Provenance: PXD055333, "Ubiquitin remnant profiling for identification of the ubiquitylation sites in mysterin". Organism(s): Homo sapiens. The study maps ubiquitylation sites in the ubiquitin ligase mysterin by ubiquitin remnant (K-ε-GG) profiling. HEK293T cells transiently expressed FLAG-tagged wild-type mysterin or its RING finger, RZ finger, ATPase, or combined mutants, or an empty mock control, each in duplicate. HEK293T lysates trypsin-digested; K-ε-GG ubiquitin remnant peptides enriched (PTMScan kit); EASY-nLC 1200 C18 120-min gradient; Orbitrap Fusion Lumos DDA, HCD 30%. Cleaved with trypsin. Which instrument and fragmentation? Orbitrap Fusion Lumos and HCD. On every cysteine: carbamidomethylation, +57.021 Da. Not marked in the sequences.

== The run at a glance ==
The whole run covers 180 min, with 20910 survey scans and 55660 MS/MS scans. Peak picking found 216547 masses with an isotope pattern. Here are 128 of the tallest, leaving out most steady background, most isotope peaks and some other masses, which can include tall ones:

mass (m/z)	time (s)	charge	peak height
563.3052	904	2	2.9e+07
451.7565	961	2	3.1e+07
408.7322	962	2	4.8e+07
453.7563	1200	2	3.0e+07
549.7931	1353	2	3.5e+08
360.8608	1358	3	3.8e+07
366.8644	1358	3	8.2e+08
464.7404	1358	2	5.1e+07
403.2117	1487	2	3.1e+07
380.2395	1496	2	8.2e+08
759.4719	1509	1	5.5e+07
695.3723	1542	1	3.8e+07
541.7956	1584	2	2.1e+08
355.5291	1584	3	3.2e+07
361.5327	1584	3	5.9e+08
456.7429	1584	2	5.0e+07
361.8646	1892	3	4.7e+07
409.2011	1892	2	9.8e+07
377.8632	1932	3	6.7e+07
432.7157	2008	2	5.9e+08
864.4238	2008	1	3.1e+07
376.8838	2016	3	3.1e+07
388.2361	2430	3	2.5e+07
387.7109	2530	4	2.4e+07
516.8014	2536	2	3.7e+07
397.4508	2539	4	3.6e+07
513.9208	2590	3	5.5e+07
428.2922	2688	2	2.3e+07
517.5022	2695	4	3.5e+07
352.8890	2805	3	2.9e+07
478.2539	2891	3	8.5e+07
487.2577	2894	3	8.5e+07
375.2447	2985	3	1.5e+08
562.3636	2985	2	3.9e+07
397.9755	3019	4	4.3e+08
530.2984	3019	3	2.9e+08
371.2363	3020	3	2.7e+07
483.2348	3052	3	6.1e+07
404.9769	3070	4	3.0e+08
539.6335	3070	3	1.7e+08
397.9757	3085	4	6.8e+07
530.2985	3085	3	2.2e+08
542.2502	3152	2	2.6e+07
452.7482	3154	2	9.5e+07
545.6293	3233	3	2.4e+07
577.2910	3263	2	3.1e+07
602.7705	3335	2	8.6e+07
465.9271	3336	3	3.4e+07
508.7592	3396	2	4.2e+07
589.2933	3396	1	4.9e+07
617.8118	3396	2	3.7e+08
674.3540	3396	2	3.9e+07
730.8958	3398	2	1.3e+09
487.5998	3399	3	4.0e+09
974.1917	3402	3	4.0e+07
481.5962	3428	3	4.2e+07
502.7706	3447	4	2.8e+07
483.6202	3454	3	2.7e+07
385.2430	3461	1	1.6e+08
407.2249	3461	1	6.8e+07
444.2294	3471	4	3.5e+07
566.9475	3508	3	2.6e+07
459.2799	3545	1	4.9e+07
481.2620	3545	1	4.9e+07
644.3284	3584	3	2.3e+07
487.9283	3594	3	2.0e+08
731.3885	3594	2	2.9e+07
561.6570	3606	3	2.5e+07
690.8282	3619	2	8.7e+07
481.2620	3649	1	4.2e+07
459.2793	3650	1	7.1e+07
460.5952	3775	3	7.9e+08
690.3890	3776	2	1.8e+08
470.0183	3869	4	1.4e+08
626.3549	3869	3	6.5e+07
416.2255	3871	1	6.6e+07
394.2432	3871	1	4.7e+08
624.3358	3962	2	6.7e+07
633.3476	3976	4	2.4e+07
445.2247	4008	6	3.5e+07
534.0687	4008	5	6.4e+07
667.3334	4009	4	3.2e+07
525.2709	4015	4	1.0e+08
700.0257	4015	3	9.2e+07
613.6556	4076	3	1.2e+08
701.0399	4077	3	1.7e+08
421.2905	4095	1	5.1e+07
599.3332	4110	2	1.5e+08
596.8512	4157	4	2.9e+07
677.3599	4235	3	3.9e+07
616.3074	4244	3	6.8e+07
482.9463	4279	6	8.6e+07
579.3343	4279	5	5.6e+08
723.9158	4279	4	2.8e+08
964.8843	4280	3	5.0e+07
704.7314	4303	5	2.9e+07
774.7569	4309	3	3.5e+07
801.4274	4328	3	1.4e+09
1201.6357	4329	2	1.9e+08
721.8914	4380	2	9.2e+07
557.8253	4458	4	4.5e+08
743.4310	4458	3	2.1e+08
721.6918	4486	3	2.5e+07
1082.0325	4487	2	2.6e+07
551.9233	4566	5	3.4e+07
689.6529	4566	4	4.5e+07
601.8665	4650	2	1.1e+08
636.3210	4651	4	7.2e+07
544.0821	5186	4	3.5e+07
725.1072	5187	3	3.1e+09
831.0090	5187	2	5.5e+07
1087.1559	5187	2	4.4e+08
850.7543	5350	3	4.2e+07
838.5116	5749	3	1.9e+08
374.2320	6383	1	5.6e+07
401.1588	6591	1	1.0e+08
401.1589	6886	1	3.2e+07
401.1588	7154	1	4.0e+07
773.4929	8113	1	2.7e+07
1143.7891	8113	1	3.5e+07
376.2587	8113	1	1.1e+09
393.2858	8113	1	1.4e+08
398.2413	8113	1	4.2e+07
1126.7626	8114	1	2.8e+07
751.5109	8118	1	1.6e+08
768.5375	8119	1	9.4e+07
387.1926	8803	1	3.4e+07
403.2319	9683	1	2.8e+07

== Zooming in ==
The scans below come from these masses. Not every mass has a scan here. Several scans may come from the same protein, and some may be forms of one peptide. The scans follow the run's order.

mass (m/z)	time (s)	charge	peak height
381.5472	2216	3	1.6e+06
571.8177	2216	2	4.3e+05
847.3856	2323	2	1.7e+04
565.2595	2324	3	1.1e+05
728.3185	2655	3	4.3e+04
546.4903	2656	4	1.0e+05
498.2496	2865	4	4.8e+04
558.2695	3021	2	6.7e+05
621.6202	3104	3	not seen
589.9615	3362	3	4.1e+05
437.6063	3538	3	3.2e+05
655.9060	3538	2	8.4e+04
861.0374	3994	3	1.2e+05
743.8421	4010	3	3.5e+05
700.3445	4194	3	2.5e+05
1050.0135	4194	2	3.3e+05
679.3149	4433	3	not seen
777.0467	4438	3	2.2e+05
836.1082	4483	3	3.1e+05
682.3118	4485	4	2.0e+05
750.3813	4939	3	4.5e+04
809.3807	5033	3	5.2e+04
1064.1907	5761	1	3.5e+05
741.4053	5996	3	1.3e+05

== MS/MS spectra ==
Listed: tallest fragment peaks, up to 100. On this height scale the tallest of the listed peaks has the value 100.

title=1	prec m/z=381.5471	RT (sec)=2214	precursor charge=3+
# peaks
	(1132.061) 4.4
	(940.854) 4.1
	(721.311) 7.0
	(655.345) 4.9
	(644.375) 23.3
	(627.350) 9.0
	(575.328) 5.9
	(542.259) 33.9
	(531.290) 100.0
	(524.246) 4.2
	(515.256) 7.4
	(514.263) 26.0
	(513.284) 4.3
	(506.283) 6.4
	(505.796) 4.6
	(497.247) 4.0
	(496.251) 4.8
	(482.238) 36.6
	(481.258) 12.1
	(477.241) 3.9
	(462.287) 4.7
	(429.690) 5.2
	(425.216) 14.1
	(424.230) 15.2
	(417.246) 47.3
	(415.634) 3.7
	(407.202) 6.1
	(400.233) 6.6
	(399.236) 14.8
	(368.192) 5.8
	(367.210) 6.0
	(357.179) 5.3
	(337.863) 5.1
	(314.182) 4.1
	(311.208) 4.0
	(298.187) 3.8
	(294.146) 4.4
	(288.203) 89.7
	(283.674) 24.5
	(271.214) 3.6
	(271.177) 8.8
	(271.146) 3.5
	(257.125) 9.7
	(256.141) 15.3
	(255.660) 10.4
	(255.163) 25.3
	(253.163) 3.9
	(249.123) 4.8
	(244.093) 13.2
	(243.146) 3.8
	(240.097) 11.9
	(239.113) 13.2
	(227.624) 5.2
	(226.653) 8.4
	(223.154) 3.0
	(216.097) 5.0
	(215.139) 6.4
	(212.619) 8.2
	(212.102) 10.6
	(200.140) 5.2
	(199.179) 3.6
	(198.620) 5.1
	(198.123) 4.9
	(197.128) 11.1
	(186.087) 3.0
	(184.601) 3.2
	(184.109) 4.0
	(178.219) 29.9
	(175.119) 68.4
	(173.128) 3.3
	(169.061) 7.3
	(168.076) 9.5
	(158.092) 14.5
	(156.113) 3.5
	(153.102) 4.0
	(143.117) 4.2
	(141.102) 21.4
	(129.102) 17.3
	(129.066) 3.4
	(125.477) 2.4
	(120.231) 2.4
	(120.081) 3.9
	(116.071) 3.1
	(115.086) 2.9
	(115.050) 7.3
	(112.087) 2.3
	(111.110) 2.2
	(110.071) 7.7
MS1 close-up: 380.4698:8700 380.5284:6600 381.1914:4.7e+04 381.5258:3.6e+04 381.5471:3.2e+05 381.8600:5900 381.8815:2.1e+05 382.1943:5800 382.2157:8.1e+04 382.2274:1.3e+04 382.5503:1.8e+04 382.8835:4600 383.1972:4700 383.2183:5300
Candidate: QGAK(+114.04)INEIR
Reliability: 99%
Other candidates: none found
Protein: Poly(rC)-binding protein 2 (PCBP2, Q15366)
Fragment annotation:
* 112.09 = imm. R-NH3
* 129.07 = internal GA
* 158.09 = a2+
* 168.08 = b2-H2O+
* 169.06 = b2-NH3+
* 175.12 = y1+
* 186.09 = b2+
* 216.10 = internal NE-CO
* 239.11 = b3-H2O+
* 240.10 = b3-NH3+
* 244.09 = internal NE
* 257.13 = b3+
* 271.18 = y2-NH3+
* 288.20 = y2+
* 314.18 = internal AK(+114.04)
* 357.18 = internal INE
* 399.24 = y3-H2O+
* 417.25 = y3+
* 481.26 = b4-H2O+
* 482.24 = b4-NH3+
* 513.28 = y4-H2O+
* 514.26 = y4-NH3+
* 531.29 = y4+
* 627.35 = y5-NH3+
* 644.38 = y5+

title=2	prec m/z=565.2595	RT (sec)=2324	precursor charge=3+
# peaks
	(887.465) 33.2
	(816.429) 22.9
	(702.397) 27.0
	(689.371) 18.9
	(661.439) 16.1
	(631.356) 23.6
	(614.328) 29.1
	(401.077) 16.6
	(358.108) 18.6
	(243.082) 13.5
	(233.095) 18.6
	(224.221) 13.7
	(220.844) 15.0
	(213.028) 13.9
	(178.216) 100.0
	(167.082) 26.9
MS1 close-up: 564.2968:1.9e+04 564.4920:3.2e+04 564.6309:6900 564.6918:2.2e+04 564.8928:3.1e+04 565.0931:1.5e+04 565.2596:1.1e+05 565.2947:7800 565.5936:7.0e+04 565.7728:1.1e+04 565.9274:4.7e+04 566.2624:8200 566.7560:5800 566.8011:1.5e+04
Candidate: EMDQTMAANAQK(+114.04)NK
Reliability: 90%
Other candidates: none found
Protein: UMP-CMP kinase (CMPK1, P30085)
Fragment annotation:
* 233.10 = a2+
* 243.08 = b2-H2O+
* 358.11 = b3-H2O+
* 614.33 = y4-NH3+
* 631.36 = y4+
* 702.40 = y5+
* 816.43 = y6+
* 887.47 = y7+

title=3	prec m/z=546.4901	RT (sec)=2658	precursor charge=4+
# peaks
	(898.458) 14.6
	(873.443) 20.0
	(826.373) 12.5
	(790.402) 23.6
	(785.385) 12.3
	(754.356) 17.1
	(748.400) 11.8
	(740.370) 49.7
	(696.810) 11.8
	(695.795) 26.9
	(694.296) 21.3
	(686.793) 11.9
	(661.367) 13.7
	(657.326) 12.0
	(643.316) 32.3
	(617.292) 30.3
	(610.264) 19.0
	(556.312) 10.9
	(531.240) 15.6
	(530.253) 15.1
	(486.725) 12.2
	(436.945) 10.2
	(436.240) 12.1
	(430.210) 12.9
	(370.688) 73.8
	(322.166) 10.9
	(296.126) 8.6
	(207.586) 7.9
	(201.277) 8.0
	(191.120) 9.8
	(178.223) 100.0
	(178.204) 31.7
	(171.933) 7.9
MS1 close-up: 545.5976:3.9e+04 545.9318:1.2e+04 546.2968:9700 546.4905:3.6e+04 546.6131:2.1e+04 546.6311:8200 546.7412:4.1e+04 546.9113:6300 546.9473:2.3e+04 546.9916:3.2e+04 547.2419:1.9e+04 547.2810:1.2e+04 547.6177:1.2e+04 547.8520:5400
Candidate: K(+114.04)CQYVGNCSFAHSPEER
Reliability: 99%
Other candidates: none found
Protein: Zinc finger CCCH domain-containing protein 7A (ZC3H7A, Q8IWR0) (or a close relative)
Fragment annotation:
* 486.73 = y8++
* 530.25 = y4+
* 531.24 = b3+
* 610.26 = y10++
* 617.29 = y5+
* 686.79 = y12-H2O++
* 694.30 = b4+
* 695.80 = y12++
* 754.36 = y6+

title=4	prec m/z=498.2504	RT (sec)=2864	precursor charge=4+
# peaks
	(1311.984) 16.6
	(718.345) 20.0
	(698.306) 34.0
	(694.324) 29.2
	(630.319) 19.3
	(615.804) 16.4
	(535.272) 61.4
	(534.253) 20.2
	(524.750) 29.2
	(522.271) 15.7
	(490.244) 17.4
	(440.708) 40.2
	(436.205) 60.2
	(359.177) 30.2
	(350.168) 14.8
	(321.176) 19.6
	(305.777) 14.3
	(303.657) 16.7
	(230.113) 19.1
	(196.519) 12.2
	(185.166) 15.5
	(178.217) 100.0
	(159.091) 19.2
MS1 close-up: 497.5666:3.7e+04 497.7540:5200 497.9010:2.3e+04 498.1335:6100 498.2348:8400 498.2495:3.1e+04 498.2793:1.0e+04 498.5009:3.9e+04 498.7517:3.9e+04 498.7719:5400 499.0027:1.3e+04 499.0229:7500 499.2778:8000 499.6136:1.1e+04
Candidate: HSNHLQYVSFK(+114.04)VDSSK
Reliability: 90%
Other candidates: none found
Protein: F-box/LRR-repeat protein 3 (FBXL3, Q9UKT7)
Fragment annotation:
* 321.18 = y3+
* 350.17 = b6-H2O++
* 359.18 = b6++
* 436.21 = y4+
* 440.71 = b7++
* 490.24 = b8++
* 524.75 = b9-H2O++
* 535.27 = y5+

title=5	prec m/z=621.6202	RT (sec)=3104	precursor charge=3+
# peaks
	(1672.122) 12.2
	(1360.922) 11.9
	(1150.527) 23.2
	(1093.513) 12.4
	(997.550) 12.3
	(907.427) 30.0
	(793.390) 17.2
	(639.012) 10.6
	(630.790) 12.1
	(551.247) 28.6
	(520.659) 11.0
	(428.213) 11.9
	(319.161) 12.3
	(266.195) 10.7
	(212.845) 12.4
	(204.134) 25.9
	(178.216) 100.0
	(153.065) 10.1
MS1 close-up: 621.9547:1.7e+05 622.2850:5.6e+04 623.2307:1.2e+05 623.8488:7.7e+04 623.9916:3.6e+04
Candidate: NQDNLQGWNK(+114.04)TMDGK
Reliability: 99%
Other candidates: none found
Protein: UMP-CMP kinase (CMPK1, P30085)
Fragment annotation:
* 204.13 = y2+
* 319.16 = y3+
* 551.25 = y5+
* 630.79 = y10-H2O++
* 793.39 = y6+
* 907.43 = y7+
* 1093.51 = y8+
* 1150.53 = y9+

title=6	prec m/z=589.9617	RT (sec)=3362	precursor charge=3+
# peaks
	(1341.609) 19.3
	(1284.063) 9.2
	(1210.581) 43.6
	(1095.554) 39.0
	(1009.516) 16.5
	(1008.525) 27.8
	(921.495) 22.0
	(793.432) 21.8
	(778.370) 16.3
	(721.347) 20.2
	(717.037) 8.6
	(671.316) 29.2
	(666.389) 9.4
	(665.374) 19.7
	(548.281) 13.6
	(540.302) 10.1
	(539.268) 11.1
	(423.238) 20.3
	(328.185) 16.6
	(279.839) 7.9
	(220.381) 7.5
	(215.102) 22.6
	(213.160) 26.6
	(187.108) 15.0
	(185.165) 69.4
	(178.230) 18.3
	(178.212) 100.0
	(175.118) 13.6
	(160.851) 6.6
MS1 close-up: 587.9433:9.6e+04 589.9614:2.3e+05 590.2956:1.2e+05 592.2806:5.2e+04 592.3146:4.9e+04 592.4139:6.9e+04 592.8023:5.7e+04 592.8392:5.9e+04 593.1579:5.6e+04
Candidate: IVDVMDSSQQK(+114.04)TFR
Reliability: 99%
Other candidates: none found
Protein: WD repeat and HMG-box DNA-binding protein 1 (WDHD1, O75717)
Fragment annotation:
* 175.12 = y1+
* 185.17 = a2+
* 187.11 = internal VD-CO
* 213.16 = b2+
* 215.10 = internal VD
* 328.19 = b3+
* 423.24 = y3+
* 548.28 = y8++
* 665.37 = y4+
* 671.32 = y10++
* 778.37 = y12++
* 793.43 = y5+
* 921.50 = y6+
* 1008.53 = y7+
* 1095.55 = y8+
* 1210.58 = y9+
* 1341.61 = y10+

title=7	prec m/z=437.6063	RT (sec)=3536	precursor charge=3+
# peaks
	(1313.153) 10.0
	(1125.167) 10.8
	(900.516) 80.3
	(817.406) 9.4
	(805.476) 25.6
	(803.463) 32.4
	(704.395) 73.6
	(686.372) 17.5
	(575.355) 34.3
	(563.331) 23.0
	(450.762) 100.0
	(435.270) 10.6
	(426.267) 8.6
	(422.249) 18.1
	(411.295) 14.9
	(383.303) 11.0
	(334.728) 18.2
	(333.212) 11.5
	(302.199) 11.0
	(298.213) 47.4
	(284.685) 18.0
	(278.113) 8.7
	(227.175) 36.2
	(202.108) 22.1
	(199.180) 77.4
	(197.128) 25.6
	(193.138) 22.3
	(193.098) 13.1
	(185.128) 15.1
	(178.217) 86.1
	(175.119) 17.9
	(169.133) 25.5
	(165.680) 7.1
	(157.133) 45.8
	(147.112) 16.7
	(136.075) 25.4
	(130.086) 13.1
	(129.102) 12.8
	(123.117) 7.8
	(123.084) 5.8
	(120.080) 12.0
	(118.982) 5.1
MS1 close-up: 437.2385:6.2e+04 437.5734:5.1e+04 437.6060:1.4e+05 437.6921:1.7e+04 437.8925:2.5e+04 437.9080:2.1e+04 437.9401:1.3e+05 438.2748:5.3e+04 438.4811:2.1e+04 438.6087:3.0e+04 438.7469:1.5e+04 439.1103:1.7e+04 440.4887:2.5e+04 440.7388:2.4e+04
Candidate: LLAIPVEK(+114.04)SVK
Reliability: 99%
Other candidates: none found
Protein: WD repeat and HMG-box DNA-binding protein 1 (WDHD1, O75717)
Fragment annotation:
* 129.10 = y1-H2O+
* 130.09 = y1-NH3+
* 147.11 = y1+
* 157.13 = internal LA-CO
* 169.13 = internal PV-CO
* 185.13 = internal LA
* 197.13 = internal PV
* 199.18 = a2+
* 227.18 = b2+
* 298.21 = b3+
* 333.21 = y3+
* 383.30 = a4+
* 411.30 = b4+
* 450.76 = y7++
* 575.36 = y4+
* 704.40 = y5+
* 803.46 = y6+
* 900.52 = y7+

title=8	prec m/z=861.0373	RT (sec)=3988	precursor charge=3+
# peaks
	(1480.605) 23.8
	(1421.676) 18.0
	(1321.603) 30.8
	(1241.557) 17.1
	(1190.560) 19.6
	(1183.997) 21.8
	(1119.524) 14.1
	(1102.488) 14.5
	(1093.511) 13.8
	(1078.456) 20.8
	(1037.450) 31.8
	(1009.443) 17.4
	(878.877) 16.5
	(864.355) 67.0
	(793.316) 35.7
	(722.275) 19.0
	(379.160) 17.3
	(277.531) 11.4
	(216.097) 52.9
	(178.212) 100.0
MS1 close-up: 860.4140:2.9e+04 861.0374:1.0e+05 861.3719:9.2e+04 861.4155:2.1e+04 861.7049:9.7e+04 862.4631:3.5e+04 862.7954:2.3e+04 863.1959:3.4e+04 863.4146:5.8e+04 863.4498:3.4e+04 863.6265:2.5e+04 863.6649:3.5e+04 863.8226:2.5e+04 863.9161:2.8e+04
Candidate: TNYEGPYYICK(+114.04)DVAAEEECR
Reliability: 90%
Other candidates: none found
Protein: Zinc finger CCCH domain-containing protein 7A (ZC3H7A, Q8IWR0)
Fragment annotation:
* 216.10 = b2+
* 379.16 = b3+
* 722.28 = y5+
* 793.32 = y6+
* 864.36 = y7+
* 878.88 = y13++
* 1037.45 = y16++
* 1078.46 = y9+
* 1480.61 = y11+

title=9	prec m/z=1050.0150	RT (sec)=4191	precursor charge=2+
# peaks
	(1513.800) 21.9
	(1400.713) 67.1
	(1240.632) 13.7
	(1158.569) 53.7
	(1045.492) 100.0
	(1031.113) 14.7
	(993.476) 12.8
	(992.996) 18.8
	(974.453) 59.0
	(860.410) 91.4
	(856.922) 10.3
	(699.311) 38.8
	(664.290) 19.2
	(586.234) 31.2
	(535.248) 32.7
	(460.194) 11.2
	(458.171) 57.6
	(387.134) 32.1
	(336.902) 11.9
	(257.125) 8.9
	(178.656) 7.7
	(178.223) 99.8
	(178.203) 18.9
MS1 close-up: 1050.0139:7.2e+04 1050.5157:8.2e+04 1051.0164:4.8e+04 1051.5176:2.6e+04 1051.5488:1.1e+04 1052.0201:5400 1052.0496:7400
Candidate: (-17.03)-QMSGAQIK(+114.04)IANPVEGSTDR
Reliability: 99%
Other candidates: none found
Protein: Poly(rC)-binding protein 2 (PCBP2, Q15366)
Fragment annotation:
* 257.13 = internal GAQ
* 387.13 = b4+
* 458.17 = b5+
* 535.25 = y5+
* 586.23 = b6+
* 664.29 = y6+
* 699.31 = b7+
* 860.41 = y8+
* 974.45 = y9+
* 1045.49 = y10+
* 1158.57 = y11+
* 1400.71 = y12+
* 1513.80 = y13+

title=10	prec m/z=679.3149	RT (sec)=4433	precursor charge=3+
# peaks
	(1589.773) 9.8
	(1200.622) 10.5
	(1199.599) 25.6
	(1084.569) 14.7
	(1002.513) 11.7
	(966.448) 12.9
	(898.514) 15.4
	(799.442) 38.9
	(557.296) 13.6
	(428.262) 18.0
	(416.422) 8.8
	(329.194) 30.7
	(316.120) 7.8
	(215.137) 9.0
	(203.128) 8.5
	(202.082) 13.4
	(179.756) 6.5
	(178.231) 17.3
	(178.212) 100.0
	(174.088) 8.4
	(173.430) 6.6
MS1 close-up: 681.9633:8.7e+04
Candidate: NSNMGFWDDAVK(+114.04)EVGPR
Reliability: 99%
Other candidates: none found
Protein: GRB10-interacting GYF protein 2 (GIGYF2, Q6Y7W6)
Fragment annotation:
* 174.09 = a2+
* 202.08 = b2+
* 329.19 = y3+
* 428.26 = y4+
* 557.30 = y5+
* 799.44 = y6+
* 898.51 = y7+
* 1084.57 = y9+
* 1199.60 = y10+
* 1589.77 = y13+

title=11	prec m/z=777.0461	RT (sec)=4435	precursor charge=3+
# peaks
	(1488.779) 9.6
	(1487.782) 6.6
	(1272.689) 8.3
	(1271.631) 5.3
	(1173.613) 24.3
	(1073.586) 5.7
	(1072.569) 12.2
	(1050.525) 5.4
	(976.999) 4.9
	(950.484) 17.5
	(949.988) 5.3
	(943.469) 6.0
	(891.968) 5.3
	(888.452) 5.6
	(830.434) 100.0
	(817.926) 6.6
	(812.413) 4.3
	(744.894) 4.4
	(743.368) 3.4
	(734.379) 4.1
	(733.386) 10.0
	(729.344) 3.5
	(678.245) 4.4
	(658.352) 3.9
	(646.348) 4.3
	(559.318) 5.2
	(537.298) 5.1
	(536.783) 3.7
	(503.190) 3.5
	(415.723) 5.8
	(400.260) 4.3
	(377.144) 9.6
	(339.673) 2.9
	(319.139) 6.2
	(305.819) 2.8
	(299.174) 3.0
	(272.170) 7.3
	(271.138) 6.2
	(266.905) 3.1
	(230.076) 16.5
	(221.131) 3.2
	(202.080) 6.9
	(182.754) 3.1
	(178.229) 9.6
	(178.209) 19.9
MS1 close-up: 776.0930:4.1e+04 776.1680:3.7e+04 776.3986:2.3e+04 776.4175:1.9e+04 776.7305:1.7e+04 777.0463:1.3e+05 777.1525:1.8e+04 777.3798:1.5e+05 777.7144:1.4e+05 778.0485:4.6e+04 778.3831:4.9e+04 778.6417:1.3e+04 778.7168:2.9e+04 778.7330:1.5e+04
Candidate: NDFGNFFGSAVTK(+114.04)PSSSVTPR
Reliability: 99%
Other candidates: none found
Protein: Zinc finger CCCH domain-containing protein 7A (ZC3H7A, Q8IWR0)
Fragment annotation:
* 202.08 = a2+
* 230.08 = b2+
* 272.17 = y2+
* 319.14 = internal FGN
* 377.14 = b3+
* 415.72 = y8++
* 536.78 = y9++
* 559.32 = y5+
* 646.35 = y6+
* 678.25 = b6-NH3+
* 733.39 = y7+
* 812.41 = y8-H2O+
* 817.93 = y15++
* 830.43 = y8+
* 977.00 = y18++
* 1050.53 = y19++
* 1072.57 = y9+
* 1173.61 = y10+
* 1272.69 = y11+
* 1487.78 = y14+
* 1488.78 = y14+ iso1

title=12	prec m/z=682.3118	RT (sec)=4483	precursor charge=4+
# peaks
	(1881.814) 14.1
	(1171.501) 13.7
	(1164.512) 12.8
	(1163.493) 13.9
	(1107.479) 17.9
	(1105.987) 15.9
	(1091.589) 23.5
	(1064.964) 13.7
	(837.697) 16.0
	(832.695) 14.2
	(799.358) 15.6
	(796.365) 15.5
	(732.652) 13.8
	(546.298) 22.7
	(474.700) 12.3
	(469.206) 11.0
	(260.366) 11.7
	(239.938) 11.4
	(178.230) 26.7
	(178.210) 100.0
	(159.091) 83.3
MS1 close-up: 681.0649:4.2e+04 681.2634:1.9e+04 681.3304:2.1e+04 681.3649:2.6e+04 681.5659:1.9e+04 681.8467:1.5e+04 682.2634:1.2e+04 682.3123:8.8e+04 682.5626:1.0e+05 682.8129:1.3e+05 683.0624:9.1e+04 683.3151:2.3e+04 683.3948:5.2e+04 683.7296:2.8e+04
Candidate: no reliable match

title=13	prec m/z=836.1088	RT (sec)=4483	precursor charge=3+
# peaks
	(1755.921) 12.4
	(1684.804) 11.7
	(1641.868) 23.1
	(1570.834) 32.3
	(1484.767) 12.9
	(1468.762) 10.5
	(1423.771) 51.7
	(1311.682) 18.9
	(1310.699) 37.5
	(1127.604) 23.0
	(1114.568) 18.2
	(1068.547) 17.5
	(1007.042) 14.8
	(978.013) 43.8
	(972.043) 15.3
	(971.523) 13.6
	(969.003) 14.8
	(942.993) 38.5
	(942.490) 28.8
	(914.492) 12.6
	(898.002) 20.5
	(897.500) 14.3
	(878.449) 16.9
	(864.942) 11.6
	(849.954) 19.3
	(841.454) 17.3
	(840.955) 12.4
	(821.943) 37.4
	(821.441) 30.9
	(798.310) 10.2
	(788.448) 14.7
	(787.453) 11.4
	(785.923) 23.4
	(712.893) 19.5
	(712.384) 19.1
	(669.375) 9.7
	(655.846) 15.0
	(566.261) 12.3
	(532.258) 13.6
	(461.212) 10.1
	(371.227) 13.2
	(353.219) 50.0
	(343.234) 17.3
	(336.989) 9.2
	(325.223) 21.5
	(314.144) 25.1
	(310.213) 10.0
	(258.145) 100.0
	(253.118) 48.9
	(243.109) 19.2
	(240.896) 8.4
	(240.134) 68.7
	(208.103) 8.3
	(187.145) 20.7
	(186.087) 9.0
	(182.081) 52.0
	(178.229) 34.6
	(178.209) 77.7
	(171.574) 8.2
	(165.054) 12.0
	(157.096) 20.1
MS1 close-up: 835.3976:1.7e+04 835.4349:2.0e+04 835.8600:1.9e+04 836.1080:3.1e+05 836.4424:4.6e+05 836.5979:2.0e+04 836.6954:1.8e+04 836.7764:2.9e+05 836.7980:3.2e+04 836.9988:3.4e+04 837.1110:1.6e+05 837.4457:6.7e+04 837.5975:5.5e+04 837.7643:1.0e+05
Candidate: GVTIPYRPK(+114.04)PSSSPVIFAGGQAY
Reliability: 99%
Other candidates: none found
Protein: a variant or close relative of Poly(rC)-binding protein 2 (PCBP2, Q15366)
Fragment annotation:
* 157.10 = b2+
* 182.08 = y1+
* 186.09 = internal AGG
* 240.13 = b3-H2O+
* 243.11 = internal GGQ
* 253.12 = y2+
* 258.15 = b3+
* 310.21 = internal PVI
* 314.14 = internal AGGQ
* 343.23 = a4+
* 353.22 = b4-H2O+
* 371.23 = b4+
* 566.26 = y6+
* 787.45 = b7+
* 840.96 = b15++
* 841.45 = b15++ iso1
* 897.50 = b16++
* 898.00 = b16++ iso1
* 1068.55 = y19++
* 1127.60 = b21++
* 1310.70 = b11+
* 1484.77 = b13+

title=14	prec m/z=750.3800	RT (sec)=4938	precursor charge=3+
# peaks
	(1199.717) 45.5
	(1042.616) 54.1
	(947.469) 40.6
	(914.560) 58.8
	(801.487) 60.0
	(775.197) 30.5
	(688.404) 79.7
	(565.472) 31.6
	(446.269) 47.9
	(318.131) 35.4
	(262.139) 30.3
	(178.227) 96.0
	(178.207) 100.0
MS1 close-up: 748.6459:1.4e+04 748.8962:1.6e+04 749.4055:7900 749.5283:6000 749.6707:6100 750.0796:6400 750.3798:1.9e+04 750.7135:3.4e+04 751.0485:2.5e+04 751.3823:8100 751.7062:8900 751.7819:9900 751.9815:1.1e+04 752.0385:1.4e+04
Candidate: GTGFDGDQCLGVQLLELGK(+114.04)K
Reliability: 85%
Other candidates: GTGFDGDQCLGVQLLELGKK(+114.04) (prob. 5%)
Protein: WD repeat and HMG-box DNA-binding protein 1 (WDHD1, O75717)
Fragment annotation (top candidate):
* 446.27 = y3+
* 688.40 = y5+
* 801.49 = y6+
* 914.56 = y7+
* 1042.62 = y8+

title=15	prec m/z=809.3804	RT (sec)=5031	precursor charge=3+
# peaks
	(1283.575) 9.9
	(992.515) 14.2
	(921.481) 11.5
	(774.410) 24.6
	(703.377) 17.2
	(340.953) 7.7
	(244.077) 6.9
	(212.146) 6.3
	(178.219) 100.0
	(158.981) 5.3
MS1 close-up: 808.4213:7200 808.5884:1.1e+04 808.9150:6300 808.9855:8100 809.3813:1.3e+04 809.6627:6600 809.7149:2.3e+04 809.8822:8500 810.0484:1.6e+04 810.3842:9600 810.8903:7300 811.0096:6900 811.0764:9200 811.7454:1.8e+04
Candidate: K(+114.04)ICALDDNVCMAFAGLTADAR
Reliability: 90%
Other candidates: none found
Protein: Proteasome subunit alpha type-7 (PSMA7, O14818)
Fragment annotation:
* 703.38 = y7+
* 774.41 = y8+
* 921.48 = y9+
* 992.52 = y10+
* 1283.58 = y12+

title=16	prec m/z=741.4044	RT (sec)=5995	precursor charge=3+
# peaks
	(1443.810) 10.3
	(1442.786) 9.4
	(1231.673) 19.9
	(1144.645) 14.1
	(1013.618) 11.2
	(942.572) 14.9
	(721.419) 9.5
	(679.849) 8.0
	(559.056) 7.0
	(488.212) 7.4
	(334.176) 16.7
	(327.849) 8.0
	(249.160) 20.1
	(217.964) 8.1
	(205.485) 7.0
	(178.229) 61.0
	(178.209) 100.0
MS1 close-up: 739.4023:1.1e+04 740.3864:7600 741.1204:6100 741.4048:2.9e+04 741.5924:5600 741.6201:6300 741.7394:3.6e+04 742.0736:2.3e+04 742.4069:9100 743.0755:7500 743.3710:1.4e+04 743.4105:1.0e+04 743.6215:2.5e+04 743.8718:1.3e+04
Candidate: YLGLYGNPLSMAGLK(+114.04)ELLR
Reliability: 90%
Other candidates: none found
Protein: Leucine-rich repeat-containing protein 14 (LRRC14, Q15048)
Fragment annotation:
* 249.16 = a2+
* 334.18 = b3+
* 721.42 = y12++
* 942.57 = y7+
* 1013.62 = y8+
* 1144.65 = y9+
* 1231.67 = y10+

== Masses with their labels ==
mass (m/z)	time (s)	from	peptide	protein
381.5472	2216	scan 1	QGAK(+114.04)INEIR	PCBP2
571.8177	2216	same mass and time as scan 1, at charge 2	QGAK(+114.04)INEIR	PCBP2
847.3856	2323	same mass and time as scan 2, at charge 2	EMDQTMAANAQK(+114.04)NK	CMPK1
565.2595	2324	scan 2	EMDQTMAANAQK(+114.04)NK	CMPK1
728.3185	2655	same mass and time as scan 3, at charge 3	K(+114.04)CQYVGNCSFAHSPEER	ZC3H7A (or a close relative)
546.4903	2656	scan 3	K(+114.04)CQYVGNCSFAHSPEER	ZC3H7A (or a close relative)
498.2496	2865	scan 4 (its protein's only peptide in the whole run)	HSNHLQYVSFK(+114.04)VDSSK	FBXL3 (rests on one peptide)
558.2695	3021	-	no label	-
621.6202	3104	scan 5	NQDNLQGWNK(+114.04)TMDGK	CMPK1
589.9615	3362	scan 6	IVDVMDSSQQK(+114.04)TFR	WDHD1
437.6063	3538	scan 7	LLAIPVEK(+114.04)SVK	WDHD1
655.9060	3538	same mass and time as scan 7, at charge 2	LLAIPVEK(+114.04)SVK	WDHD1
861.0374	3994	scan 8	TNYEGPYYICK(+114.04)DVAAEEECR	ZC3H7A
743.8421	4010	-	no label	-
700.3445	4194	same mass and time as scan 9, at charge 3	(-17.03)-QMSGAQIK(+114.04)IANPVEGSTDR	PCBP2
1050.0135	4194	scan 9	(-17.03)-QMSGAQIK(+114.04)IANPVEGSTDR	PCBP2
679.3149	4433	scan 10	NSNMGFWDDAVK(+114.04)EVGPR	GIGYF2
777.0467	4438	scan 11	NDFGNFFGSAVTK(+114.04)PSSSVTPR	ZC3H7A
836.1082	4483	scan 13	GVTIPYRPK(+114.04)PSSSPVIFAGGQAY	a variant or close relative of PCBP2
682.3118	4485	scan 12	no label	-
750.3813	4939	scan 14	GTGFDGDQCLGVQLLELGK(+114.04)K (site uncertain)	WDHD1
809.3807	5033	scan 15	K(+114.04)ICALDDNVCMAFAGLTADAR	PSMA7
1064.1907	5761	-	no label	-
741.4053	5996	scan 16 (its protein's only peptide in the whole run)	YLGLYGNPLSMAGLK(+114.04)ELLR	LRRC14 (rests on one peptide)

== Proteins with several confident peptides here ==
- Scans 1, 9 and 13: 3 peptides of Poly(rC)-binding protein 2 (PCBP2, Q15366) or of its close relatives.
- Scans 2 and 5: 2 peptides of UMP-CMP kinase (CMPK1, P30085). These scans cover residues 75-88 and 97-111 of its 196 residues.
- Scans 3, 8 and 11: 3 peptides of Zinc finger CCCH domain-containing protein 7A (ZC3H7A, Q8IWR0). These scans cover residues 413-433, 497-516 and 783-799 of its 971 residues. 1 of the peptides could also come from a close relative.
- Scans 6, 7 and 14: 3 peptides of WD repeat and HMG-box DNA-binding protein 1 (WDHD1, O75717). These scans cover residues 120-133, 201-211 and 590-609 of its 1129 residues.